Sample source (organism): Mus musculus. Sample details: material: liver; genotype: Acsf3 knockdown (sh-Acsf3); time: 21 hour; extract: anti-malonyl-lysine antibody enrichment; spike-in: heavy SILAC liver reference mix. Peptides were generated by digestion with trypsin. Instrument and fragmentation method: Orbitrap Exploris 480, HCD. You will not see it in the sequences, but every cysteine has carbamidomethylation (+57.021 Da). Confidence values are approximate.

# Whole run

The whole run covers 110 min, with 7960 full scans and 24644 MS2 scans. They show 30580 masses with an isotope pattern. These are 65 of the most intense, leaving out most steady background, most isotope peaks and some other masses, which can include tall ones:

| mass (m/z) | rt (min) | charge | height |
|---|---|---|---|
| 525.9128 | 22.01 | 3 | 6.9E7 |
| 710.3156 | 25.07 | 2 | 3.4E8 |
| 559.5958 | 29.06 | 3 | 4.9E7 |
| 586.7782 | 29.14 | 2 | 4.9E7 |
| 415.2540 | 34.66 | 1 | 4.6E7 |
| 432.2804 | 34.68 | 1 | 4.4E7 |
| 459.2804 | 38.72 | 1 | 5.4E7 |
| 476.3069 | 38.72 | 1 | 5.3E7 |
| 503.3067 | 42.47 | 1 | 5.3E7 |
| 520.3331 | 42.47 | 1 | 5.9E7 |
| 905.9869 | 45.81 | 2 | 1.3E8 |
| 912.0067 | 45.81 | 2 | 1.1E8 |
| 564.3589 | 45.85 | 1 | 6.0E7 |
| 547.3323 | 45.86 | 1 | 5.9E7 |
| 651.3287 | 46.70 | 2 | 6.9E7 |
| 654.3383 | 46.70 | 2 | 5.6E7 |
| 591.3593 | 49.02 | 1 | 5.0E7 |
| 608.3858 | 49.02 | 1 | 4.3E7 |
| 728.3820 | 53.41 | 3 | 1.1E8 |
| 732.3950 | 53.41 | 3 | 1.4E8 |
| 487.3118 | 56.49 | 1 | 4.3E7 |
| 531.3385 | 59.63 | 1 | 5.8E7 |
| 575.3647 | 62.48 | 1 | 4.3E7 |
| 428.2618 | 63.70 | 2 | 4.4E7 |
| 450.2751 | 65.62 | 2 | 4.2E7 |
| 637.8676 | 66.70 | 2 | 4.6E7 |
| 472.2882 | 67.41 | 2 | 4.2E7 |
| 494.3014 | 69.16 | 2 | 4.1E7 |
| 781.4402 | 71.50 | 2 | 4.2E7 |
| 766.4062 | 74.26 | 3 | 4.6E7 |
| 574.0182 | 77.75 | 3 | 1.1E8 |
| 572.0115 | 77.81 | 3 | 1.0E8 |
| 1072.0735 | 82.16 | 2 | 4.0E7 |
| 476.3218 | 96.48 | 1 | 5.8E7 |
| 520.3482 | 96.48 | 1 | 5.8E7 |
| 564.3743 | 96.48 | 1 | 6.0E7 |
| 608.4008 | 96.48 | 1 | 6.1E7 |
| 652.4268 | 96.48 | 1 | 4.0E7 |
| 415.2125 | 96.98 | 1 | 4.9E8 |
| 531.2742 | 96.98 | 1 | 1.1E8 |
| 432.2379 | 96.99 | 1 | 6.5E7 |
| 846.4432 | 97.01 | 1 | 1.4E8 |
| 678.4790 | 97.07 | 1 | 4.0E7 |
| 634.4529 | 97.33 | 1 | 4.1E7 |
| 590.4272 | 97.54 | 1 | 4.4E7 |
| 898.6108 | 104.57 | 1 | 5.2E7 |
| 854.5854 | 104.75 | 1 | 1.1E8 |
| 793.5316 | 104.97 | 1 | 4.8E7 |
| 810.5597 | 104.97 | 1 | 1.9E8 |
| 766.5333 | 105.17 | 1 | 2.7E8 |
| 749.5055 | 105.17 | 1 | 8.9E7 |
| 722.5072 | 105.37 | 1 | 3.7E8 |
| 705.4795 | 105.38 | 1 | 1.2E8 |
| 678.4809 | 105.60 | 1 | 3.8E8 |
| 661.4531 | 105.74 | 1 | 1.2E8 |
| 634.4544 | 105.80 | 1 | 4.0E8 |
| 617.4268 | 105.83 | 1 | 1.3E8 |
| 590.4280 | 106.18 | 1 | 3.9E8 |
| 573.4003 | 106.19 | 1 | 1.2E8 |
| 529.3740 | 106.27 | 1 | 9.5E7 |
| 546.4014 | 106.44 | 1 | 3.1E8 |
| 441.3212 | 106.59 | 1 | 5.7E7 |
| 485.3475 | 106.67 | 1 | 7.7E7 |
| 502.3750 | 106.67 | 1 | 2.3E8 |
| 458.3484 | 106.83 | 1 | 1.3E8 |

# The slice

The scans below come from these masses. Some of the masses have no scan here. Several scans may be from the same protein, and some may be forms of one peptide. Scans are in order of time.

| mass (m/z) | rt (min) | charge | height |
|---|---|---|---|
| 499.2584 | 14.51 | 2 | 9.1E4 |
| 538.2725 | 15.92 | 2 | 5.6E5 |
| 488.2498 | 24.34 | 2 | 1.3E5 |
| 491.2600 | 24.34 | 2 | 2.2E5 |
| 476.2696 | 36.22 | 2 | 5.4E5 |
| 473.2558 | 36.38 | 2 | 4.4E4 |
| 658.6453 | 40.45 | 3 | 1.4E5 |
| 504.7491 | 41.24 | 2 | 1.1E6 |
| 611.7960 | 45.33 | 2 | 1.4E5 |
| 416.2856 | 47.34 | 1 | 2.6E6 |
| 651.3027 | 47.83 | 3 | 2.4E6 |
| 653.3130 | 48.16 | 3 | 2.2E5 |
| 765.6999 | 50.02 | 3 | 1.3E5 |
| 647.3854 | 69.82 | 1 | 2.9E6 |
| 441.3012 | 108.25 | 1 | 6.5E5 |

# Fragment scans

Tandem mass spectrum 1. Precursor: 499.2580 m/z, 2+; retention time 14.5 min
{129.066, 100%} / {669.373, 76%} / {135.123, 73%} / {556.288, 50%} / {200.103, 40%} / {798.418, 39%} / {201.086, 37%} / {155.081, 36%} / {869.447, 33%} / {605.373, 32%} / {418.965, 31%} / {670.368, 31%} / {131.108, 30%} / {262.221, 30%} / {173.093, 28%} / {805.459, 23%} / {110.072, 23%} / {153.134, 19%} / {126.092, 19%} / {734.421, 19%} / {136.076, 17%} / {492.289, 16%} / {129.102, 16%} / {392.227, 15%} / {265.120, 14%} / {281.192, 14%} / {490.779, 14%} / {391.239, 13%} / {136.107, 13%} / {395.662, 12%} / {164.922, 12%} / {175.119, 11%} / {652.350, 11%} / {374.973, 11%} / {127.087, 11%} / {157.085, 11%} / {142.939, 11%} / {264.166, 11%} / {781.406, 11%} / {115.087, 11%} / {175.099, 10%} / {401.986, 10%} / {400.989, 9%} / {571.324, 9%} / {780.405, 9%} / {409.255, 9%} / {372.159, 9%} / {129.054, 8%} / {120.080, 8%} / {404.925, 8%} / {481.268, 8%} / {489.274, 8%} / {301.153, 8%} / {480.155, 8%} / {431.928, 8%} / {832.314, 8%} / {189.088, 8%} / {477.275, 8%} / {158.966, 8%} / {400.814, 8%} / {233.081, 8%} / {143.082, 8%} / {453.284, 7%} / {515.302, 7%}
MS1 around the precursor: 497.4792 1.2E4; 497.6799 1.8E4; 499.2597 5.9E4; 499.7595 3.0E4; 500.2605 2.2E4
Plausible peptides:
  GAAELM[Oxidation]QQK[Label:13C(6)]: 99%
From: Betaine--homocysteine S-methyltransferase 1 (Bhmt, O35490)
Ions assigned: 129.066 b2 | 135.123 y1-18 | 136.107 y1-17 | 153.134 y1 | 200.103 b3 | 264.166 y2-17 | 281.192 y2 | 391.239 y3-18 | 392.227 y3-17 | 409.255 y3 | 492.289 y4-64 | 556.288 y4 | 605.373 y5-64 | 652.350 y5-17 | 669.373 y5 | 734.421 y6-64 | 780.405 y6-18 | 798.418 y6 | 805.459 y7-64 | 869.447 y7

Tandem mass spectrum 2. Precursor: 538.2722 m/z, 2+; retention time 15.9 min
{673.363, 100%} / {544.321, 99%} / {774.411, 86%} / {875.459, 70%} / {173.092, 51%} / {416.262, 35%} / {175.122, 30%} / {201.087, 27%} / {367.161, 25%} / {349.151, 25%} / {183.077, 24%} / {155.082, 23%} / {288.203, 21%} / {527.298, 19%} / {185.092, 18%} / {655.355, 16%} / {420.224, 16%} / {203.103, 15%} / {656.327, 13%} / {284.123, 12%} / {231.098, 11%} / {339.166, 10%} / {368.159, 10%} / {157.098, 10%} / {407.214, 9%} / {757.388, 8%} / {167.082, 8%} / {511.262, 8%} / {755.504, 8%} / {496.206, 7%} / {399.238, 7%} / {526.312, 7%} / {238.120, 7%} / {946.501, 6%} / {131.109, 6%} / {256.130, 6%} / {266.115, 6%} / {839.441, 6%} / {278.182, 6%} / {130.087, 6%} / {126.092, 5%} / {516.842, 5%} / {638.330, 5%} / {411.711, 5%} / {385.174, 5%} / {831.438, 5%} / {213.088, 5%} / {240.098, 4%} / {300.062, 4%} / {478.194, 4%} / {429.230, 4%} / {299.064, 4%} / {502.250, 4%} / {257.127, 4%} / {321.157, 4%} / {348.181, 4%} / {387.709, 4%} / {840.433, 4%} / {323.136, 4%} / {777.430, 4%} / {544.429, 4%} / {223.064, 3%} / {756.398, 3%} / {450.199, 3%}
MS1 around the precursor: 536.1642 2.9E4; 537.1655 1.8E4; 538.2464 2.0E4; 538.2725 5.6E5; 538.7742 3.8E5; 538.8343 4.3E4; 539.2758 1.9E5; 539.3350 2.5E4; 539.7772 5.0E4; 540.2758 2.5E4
Plausible peptides:
  EATTEQQLR: 99%
From: Betaine--homocysteine S-methyltransferase 1 (Bhmt, O35490)
Ions assigned: 173.092 a2 | 175.122 y1 | 183.077 b2-18 | 185.092 int(TT-18) | 201.087 b2 | 203.103 int(TT) | 213.088 int(TE-18) | 231.098 int(TE) | 257.127 int(QQ) | 284.123 b3-18 | 288.203 y2 | 385.174 b4-18 | 387.709 y6(2+) | 399.238 y3-17 | 416.262 y3 | 429.230 y7-18(2+) | 526.312 y4-18 | 527.298 y4-17 | 544.321 y4 | 655.355 y5-18 | 673.363 y5 | 756.398 y6-18 | 757.388 y6-17 | 774.411 y6 | 875.459 y7 | 946.501 y8

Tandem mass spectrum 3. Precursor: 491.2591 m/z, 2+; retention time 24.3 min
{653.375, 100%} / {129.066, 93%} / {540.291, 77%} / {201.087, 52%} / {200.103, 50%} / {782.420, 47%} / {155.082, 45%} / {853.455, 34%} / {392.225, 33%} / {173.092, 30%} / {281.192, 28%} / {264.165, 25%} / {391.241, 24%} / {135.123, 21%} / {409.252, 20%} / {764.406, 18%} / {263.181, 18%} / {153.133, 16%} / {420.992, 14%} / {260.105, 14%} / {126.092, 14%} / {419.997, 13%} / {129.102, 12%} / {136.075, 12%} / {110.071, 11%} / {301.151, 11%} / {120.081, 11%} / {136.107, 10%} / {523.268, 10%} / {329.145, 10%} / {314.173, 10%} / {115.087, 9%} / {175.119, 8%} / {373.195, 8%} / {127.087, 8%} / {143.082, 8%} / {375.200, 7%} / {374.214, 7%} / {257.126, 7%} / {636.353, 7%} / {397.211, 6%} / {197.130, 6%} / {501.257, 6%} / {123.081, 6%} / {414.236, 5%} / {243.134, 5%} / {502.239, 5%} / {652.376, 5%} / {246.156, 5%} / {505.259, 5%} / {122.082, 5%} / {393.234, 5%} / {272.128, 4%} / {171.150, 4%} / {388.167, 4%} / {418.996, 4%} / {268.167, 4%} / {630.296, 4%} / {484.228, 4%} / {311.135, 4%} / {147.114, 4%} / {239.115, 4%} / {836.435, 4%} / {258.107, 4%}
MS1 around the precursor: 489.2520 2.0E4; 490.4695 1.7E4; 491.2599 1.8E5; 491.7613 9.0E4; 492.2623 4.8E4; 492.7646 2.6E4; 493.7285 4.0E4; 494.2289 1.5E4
Against scan 1, this peptide measures about 16.00 Da lighter. The peaks in common include scan 1's b2, b3, y1, y2 and y3. Shifted by that mass: that scan's y4 to 540.291, y5 to 653.375, y6 to 782.420, y7 to 853.455.
Plausible peptides:
  GAAELMQQK[Label:13C(6)]: 99%
From: Betaine--homocysteine S-methyltransferase 1 (Bhmt, O35490)
Ions assigned: 115.087 int(AA-28) | 129.066 b2 | 135.123 y1-18 | 136.107 y1-17 | 143.082 int(AA) | 153.133 y1 | 173.092 int(AE-28) | 200.103 b3 | 201.087 int(AE) | 243.134 int(EL) | 257.126 int(QQ) | 260.105 int(MQ) | 263.181 y2-18 | 264.165 y2-17 | 281.192 y2 | 301.151 a4 | 311.135 b4-18 | 314.173 int(AEL) | 329.145 b4 | 388.167 int(MQQ) | 391.241 y3-18 | 392.225 y3-17 | 409.252 y3 | 523.268 y4-17 | 540.291 y4 | 636.353 y5-17 | 653.375 y5 | 764.406 y6-18 | 782.420 y6 | 836.435 y7-17 | 853.455 y7

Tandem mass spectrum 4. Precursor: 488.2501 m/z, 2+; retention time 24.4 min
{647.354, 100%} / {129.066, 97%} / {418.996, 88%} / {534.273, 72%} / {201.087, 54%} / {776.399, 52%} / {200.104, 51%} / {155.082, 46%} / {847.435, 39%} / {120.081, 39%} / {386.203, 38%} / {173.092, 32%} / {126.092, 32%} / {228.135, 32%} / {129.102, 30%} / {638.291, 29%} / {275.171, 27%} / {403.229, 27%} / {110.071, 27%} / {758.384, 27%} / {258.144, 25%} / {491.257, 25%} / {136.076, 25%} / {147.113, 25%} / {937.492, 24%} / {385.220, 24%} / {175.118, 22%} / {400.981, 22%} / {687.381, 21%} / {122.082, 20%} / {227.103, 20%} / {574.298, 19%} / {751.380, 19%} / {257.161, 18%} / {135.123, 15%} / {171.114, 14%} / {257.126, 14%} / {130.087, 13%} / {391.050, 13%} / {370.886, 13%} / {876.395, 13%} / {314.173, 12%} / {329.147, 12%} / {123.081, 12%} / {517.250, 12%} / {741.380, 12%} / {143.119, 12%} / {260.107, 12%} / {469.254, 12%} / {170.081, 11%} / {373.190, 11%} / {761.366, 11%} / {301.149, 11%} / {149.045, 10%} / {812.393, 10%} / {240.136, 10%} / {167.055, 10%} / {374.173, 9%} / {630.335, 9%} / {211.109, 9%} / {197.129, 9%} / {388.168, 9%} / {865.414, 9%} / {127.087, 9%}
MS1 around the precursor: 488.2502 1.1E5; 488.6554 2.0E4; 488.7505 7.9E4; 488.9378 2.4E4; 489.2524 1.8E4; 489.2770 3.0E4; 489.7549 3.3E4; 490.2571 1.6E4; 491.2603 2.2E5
Against scan 3, this peptide measures about 6.02 Da lighter. Recurring here: that scan's b2, b3 and b4. Moved by the same mass: that scan's y1 to 147.113, y2 to 275.171, y3 to 403.229, y4 to 534.273, y5 to 647.354.
Plausible peptides:
  GAAELMQQK: 99%
From: Betaine--homocysteine S-methyltransferase 1 (Bhmt, O35490)
Ions assigned: 129.066 b2 | 129.102 y1-18 | 130.087 y1-17 | 147.113 y1 | 200.104 b3 | 257.161 y2-18 | 258.144 y2-17 | 275.171 y2 | 301.149 a4 | 314.173 int(AEL) | 329.147 b4 | 373.190 int(LMQ) | 374.173 int(ELM) | 385.220 y3-18 | 386.203 y3-17 | 388.168 int(MQQ) | 403.229 y3 | 517.250 y4-17 | 534.273 y4 | 630.335 y5-17 | 647.354 y5 | 758.384 y6-18 | 776.399 y6 | 847.435 y7

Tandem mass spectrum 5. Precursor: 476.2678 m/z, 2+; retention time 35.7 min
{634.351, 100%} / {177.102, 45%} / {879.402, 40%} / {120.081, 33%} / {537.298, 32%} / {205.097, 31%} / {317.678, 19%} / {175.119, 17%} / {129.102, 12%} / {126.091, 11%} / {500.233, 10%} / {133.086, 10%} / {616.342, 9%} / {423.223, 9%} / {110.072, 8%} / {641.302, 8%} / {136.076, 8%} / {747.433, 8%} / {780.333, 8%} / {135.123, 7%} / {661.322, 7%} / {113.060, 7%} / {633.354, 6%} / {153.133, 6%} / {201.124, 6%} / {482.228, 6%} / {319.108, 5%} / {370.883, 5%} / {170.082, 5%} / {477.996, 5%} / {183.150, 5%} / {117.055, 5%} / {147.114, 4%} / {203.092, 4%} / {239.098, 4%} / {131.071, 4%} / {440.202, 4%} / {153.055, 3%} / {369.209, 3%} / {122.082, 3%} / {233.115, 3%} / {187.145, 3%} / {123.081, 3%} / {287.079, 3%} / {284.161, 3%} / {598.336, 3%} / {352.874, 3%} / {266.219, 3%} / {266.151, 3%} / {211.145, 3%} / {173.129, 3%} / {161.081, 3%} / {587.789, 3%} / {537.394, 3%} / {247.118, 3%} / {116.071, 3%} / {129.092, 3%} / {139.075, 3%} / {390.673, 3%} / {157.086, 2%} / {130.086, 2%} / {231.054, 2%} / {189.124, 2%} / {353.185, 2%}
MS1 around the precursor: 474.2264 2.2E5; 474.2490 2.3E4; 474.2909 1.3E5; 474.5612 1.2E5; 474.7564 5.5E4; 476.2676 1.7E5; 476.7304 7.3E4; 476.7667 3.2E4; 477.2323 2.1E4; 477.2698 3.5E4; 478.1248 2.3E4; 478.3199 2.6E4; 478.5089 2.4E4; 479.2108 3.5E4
Plausible peptides:
  GFLPPASEK[Label:13C(6)]: 98%
From: Betaine--homocysteine S-methyltransferase 1 (Bhmt, O35490) (or a close relative)
Ions assigned: 120.081 immonium F | 135.123 y1-18 | 153.133 y1 | 177.102 a2 | 183.150 int(LP-28) | 205.097 b2 | 211.145 int(LP) | 266.151 int(PPA) | 317.678 y6(2+) | 353.185 int(PPAS) | 369.209 y3 | 423.223 y4-17 | 482.228 int(PPASE) | 537.298 y5 | 616.342 y6-18 | 634.351 y6 | 747.433 y7

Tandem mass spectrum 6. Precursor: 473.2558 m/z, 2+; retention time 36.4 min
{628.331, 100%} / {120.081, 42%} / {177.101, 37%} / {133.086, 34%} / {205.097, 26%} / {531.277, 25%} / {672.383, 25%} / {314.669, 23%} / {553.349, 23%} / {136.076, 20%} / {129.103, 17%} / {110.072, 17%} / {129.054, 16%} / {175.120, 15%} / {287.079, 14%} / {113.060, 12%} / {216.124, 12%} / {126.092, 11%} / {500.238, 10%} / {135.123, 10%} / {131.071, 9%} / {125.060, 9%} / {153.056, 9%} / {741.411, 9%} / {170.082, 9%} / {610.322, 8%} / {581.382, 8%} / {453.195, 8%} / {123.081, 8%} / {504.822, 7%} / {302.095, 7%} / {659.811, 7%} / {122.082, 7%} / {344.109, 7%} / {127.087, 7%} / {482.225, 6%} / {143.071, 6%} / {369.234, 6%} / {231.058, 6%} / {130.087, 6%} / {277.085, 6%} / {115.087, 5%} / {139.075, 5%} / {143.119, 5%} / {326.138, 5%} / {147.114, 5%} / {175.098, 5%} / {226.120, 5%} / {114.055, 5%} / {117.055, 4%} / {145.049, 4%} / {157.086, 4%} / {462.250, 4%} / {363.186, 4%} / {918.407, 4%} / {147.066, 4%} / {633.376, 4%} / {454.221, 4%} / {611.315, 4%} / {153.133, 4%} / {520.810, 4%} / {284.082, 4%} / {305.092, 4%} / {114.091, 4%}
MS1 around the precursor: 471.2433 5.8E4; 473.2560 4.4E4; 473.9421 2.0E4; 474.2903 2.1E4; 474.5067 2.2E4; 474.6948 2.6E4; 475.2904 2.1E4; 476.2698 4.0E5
Relative to scan 5, this peptide measures about 6.02 Da lighter. The peaks in common include that scan's b2. Shifted by that mass, divided by the ion's charge: scan 5's y1 to 147.114, y3 to 363.186, y5 to 531.277, y6 to 628.331, y6(2+) to 314.669.
Plausible peptides:
  GFLPPASEK: 98%
From: Betaine--homocysteine S-methyltransferase 1 (Bhmt, O35490) (or a close relative)
Ions assigned: 120.081 immonium F | 129.103 y1-18 | 130.087 y1-17 | 147.114 y1 | 177.101 a2 | 205.097 b2 | 314.669 y6(2+) | 363.186 y3 | 482.225 int(PPASE) | 531.277 y5 | 610.322 y6-18 | 628.331 y6 | 741.411 y7

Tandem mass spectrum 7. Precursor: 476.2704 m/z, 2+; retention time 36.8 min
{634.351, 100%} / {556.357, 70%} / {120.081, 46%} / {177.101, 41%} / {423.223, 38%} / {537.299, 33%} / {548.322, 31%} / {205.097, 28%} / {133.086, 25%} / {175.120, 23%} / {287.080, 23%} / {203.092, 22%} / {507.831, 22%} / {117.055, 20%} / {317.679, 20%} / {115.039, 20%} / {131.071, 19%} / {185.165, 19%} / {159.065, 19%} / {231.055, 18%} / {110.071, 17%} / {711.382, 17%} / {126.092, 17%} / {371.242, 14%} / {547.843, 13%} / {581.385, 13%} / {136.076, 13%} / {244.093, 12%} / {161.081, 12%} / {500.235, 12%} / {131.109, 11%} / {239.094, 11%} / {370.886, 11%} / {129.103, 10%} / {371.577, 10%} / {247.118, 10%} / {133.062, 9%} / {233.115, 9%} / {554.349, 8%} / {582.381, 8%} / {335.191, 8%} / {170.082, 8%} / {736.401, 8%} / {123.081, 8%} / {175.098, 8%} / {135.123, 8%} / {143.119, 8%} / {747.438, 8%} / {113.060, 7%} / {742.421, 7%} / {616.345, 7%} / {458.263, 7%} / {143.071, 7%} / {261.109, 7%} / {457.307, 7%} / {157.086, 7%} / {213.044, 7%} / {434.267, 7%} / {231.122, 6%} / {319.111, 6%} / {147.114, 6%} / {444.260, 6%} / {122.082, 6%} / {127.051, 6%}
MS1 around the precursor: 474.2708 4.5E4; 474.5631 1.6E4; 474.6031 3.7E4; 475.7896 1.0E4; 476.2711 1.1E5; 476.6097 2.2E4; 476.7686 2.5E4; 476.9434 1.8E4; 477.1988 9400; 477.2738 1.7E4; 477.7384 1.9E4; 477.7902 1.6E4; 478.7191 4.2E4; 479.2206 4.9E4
Plausible peptides: no reliable match

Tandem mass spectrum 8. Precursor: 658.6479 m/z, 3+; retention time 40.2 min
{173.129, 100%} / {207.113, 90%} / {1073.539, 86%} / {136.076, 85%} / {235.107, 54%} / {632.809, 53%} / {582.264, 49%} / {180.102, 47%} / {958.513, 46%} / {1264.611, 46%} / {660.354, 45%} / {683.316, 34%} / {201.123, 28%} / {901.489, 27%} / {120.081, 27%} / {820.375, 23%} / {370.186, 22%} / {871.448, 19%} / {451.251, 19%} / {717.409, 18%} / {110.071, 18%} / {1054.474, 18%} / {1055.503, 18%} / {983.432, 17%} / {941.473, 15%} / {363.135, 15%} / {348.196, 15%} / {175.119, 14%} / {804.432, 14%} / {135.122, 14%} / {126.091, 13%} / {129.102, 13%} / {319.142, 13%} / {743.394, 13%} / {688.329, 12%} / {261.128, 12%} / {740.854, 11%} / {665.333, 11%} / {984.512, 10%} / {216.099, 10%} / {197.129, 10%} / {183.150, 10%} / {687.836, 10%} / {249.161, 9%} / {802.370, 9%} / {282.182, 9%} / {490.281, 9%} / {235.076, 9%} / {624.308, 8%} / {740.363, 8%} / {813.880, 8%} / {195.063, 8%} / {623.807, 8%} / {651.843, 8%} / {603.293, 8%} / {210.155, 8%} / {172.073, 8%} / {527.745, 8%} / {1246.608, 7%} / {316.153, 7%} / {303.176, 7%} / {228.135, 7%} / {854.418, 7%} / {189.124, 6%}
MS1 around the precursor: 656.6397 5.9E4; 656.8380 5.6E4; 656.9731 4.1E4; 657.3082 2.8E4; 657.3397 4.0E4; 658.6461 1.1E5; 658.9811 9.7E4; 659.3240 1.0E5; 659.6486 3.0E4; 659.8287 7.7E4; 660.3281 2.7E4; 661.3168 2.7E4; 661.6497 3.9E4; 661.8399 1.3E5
Plausible peptides:
  AYLM[Oxidation]SQPLAYHTPDCGK[Label:13C(6)]: 99%
From: Betaine--homocysteine S-methyltransferase 1 (Bhmt, O35490)
Ions assigned: 110.071 immonium H | 135.122 y1-18 | 136.076 immonium Y | 207.113 a2 | 210.155 y2 | 216.099 int(SQ) | 235.076 int(M[Oxidation]S) | 235.107 b2 | 261.128 int(LM[Oxidation]) | 282.182 int(PLA) | 348.196 b3 | 363.135 int(M[Oxidation]SQ) | 370.186 y3 | 527.745 y9(2+) | 582.264 b5 | 623.807 y11-18(2+) | 624.308 y11-18(2+) M+1 | 632.809 y11(2+) | 683.316 y6 | 687.836 b12-18(2+) | 688.329 b12-17(2+) | 740.363 y13(2+) | 802.370 y7-18 | 813.880 y14(2+) | 820.375 y7 | 983.432 y8 | 1054.474 y9 | 1246.608 y11-18 | 1264.611 y11

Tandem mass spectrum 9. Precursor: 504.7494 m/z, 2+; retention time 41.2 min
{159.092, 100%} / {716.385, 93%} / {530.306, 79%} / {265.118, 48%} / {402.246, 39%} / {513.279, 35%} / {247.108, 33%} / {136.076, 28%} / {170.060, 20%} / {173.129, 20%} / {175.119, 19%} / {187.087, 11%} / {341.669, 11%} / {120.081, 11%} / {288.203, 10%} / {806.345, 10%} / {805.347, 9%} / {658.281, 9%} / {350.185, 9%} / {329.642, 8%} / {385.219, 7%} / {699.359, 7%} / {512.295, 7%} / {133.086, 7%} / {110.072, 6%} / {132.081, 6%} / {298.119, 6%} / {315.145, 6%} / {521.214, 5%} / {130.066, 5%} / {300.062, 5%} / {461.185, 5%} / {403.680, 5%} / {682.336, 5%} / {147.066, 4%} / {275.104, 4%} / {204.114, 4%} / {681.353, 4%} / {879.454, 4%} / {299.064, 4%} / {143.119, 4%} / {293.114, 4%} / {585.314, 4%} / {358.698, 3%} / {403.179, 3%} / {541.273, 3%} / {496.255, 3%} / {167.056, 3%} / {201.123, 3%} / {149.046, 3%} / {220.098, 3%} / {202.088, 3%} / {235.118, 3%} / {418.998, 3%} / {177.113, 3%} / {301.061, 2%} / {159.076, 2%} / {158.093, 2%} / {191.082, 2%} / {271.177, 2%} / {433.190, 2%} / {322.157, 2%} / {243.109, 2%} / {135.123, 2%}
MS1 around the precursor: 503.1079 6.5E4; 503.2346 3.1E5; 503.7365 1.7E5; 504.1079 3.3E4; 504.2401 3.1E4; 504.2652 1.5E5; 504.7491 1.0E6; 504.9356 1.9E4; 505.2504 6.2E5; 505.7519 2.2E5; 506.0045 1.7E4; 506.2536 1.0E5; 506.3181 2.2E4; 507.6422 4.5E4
Plausible peptides:
  EYWQNLR: 99%
From: Betaine--homocysteine S-methyltransferase 1 (Bhmt, O35490)
Ions assigned: 136.076 immonium Y | 158.093 y1-17 | 159.092 immonium W | 175.119 y1 | 243.109 int(QN) | 265.118 a2 | 271.177 y2-17 | 275.104 b2-18 | 288.203 y2 | 293.114 b2 | 315.145 int(WQ) | 350.185 y5-17(2+) | 358.698 y5(2+) | 385.219 y3-17 | 402.246 y3 | 461.185 b3-18 | 512.295 y4-18 | 513.279 y4-17 | 530.306 y4 | 699.359 y5-17 | 716.385 y5 | 879.454 y6

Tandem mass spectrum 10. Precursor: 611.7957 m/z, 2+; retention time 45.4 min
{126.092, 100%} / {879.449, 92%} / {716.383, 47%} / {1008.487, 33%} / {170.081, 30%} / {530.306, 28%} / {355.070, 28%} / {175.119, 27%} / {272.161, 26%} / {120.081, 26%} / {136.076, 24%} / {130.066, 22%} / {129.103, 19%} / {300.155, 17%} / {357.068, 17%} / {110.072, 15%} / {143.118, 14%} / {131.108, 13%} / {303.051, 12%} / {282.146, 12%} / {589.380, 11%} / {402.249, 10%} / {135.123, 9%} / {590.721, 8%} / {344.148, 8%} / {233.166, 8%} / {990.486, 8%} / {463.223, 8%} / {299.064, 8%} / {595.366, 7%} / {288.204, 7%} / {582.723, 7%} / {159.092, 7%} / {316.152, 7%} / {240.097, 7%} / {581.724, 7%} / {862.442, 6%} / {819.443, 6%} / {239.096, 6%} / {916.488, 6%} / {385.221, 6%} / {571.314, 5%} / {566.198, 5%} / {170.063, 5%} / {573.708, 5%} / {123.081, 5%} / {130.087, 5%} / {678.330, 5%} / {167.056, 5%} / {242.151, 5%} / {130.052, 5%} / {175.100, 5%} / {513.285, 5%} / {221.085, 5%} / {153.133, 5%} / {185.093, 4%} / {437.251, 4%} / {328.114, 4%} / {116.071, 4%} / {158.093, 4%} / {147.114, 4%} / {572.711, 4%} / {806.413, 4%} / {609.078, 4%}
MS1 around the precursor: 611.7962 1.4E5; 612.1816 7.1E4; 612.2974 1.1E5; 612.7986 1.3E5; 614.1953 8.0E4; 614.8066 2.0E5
Against scan 9, the neutral mass is about 214.09 Da heavier. Recurring here: that scan's y1, y2, y3, y4, y5 and y6.
Plausible peptides:
  K[Malonyl]EYWQNLR: 99%
From: Betaine--homocysteine S-methyltransferase 1 (Bhmt, O35490)
Ions assigned: 136.076 immonium Y | 158.093 y1-17 | 159.092 immonium W | 175.119 y1 | 288.204 y2 | 316.152 a2 | 344.148 b2 | 385.221 y3-17 | 402.249 y3 | 513.285 y4-17 | 530.306 y4 | 716.383 y5 | 879.449 y6 | 990.486 y7-18 | 1008.487 y7

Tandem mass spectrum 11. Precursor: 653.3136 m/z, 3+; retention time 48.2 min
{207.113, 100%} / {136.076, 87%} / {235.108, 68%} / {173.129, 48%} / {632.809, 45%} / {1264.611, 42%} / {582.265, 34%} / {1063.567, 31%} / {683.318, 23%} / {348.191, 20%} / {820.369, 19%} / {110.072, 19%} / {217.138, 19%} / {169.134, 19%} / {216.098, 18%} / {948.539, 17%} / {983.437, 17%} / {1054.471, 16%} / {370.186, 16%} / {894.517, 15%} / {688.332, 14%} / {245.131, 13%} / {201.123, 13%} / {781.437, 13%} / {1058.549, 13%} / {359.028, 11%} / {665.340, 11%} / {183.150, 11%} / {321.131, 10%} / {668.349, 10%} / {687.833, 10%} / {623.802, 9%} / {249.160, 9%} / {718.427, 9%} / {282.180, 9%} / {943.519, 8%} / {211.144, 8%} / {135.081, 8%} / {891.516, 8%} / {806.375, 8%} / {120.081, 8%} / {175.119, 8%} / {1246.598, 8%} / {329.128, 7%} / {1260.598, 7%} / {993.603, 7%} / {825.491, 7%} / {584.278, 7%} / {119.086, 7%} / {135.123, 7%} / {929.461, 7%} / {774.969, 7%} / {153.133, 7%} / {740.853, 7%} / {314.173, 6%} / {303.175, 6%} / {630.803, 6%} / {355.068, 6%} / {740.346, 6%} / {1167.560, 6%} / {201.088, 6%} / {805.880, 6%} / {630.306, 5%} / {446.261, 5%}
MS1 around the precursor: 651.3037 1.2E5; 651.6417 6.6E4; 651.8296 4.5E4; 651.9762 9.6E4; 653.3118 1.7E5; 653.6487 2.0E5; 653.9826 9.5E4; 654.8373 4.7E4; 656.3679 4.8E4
Relative to scan 8, this peptide measures about 16.00 Da lighter. Recurring here: scan 8's y3, y6, y7, y8, y9, y11, y11(2+) and y13(2+). Moved by the same mass, divided by the ion's charge: scan 8's y14(2+) to 805.880.
Plausible peptides:
  AYLMSQPLAYHTPDCGK[Label:13C(6)]: 99%
From: Betaine--homocysteine S-methyltransferase 1 (Bhmt, O35490)
Ions assigned: 110.072 immonium H | 135.123 y1-18 | 136.076 immonium Y | 153.133 y1 | 183.150 int(PL-28) | 207.113 a2 | 211.144 int(PL) | 216.098 int(SQ) | 217.138 int(LM-28) | 235.108 b2 | 245.131 int(LM) | 282.180 int(PLA) | 348.191 b3 | 370.186 y3 | 582.265 y5 | 584.278 y10(2+) | 623.802 y11-18(2+) | 632.809 y11(2+) | 683.318 y6 | 687.833 y12-18(2+) | 688.332 y12-17(2+) | 740.346 y13(2+) | 740.853 y13(2+) M+1 | 805.880 y14(2+) | 820.369 y7 | 983.437 y8 | 1054.471 y9 | 1167.560 y10 | 1246.598 y11-18 | 1264.611 y11

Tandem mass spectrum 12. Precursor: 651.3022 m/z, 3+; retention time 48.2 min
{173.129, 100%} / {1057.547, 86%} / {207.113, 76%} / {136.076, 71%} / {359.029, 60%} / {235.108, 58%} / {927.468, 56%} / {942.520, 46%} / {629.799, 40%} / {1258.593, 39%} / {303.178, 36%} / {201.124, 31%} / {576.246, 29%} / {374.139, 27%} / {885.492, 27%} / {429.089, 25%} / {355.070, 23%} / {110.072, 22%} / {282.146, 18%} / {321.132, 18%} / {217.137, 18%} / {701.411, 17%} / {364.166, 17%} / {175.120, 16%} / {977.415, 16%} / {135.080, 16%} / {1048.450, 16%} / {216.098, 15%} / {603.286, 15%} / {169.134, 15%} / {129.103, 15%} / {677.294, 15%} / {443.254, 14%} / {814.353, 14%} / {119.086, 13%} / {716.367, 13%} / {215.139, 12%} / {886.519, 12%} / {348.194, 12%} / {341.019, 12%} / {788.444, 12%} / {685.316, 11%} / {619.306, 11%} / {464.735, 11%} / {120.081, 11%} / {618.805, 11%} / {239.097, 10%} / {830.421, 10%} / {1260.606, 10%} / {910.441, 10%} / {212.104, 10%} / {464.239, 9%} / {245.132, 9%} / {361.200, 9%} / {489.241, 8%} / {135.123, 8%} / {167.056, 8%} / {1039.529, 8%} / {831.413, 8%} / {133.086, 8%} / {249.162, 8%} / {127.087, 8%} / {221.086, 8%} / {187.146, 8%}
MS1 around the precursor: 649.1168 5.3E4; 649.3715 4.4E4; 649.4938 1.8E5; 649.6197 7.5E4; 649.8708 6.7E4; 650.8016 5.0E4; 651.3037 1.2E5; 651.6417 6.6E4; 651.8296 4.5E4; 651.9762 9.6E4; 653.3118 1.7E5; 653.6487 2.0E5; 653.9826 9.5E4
Compared with scan 11, this peptide measures about 6.03 Da lighter. Recurring here: that scan's b2 and b3. Shifted by that mass: scan 11's y6 to 677.294, y7 to 814.353, y8 to 977.415, y9 to 1048.450, y11 to 1258.593.
Plausible peptides:
  AYLMSQPLAYHTPDCGK: 90%
From: Betaine--homocysteine S-methyltransferase 1 (Bhmt, O35490)
Ions assigned: 110.072 immonium H | 129.103 y1-18 | 136.076 immonium Y | 207.113 a2 | 235.108 b2 | 348.194 b3 | 364.166 y3 | 576.246 y5 | 629.799 y11(2+) | 677.294 y6 | 685.316 y12-17(2+) | 814.353 y7 | 977.415 y8 | 1048.450 y9 | 1258.593 y11

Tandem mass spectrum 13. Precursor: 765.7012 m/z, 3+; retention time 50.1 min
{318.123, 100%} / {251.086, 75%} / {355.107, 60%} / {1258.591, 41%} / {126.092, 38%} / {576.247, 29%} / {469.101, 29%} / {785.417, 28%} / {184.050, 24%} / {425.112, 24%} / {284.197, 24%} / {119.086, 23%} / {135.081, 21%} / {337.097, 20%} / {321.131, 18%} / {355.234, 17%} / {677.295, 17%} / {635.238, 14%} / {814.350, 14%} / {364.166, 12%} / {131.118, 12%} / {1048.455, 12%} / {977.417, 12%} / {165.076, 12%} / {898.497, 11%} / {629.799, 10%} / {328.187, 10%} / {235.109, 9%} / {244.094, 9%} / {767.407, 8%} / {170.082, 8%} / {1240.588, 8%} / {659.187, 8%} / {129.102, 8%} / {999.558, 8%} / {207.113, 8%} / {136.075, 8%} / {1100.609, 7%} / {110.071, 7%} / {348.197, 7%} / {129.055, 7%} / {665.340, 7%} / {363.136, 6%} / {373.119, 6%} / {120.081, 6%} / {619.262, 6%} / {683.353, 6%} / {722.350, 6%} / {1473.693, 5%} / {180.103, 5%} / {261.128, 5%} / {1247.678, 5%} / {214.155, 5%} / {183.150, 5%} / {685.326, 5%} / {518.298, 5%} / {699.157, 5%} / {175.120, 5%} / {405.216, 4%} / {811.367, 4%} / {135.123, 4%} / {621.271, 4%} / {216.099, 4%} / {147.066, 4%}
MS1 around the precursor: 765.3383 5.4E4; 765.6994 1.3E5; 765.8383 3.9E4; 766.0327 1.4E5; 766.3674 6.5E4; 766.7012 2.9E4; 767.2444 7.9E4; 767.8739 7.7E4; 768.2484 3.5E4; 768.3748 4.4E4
Compared with scan 12, this peptide measures about 343.20 Da heavier. Recurring here: that scan's y3, y5, y6, y7, y8, y9, y11 and y11(2+).
Plausible peptides:
  LK[Malonyl]AYLM[Oxidation]SQPLAYHTPDCGK: 99%
From: Betaine--homocysteine S-methyltransferase 1 (Bhmt, O35490)
Ions assigned: 110.071 immonium H | 129.102 y1-18 | 136.075 immonium Y | 328.187 b2 | 363.136 int(M[Oxidation]SQ) | 364.166 y3 | 373.119 int(PDC) | 576.247 y5 | 629.799 y11(2+) | 677.295 y6 | 683.353 int(PLAYHT) | 814.350 y7 | 977.417 y8 | 1048.455 y9 | 1240.588 y11-18 | 1258.591 y11 | 1473.693 y13

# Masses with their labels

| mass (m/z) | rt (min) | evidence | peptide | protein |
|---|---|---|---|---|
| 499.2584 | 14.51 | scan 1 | GAAELM[Oxidation]QQK[Label:13C(6)] | Bhmt |
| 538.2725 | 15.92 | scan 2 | EATTEQQLR | Bhmt |
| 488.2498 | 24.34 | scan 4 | GAAELMQQK | Bhmt |
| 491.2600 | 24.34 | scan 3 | GAAELMQQK[Label:13C(6)] | Bhmt |
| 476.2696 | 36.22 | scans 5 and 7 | GFLPPASEK[Label:13C(6)] | Bhmt (or a close relative) |
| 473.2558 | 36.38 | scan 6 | GFLPPASEK | Bhmt (or a close relative) |
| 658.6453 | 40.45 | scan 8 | AYLM[Oxidation]SQPLAYHTPDCGK[Label:13C(6)] | Bhmt |
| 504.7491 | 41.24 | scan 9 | EYWQNLR | Bhmt |
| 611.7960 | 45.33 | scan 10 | K[Malonyl]EYWQNLR | Bhmt |
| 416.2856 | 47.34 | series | likely a PEG-type polymer or detergent, one of a series 44.026 Da apart in neutral mass | - |
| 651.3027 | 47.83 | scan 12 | AYLMSQPLAYHTPDCGK | Bhmt |
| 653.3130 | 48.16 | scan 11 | AYLMSQPLAYHTPDCGK[Label:13C(6)] | Bhmt |
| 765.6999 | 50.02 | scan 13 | LK[Malonyl]AYLM[Oxidation]SQPLAYHTPDCGK | Bhmt |
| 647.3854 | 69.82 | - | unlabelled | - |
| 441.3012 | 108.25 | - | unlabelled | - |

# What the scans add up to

- Scans 1, 2, 3, 4, 5, 6, 8, 9, 10, 11, 12 and 13: 7 peptides of Betaine--homocysteine S-methyltransferase 1 (Bhmt, O35490). These scans cover residues 240-258, 319-327, 349-356 and 378-395 of its 407 residues. 1 of the peptides could also come from a close relative.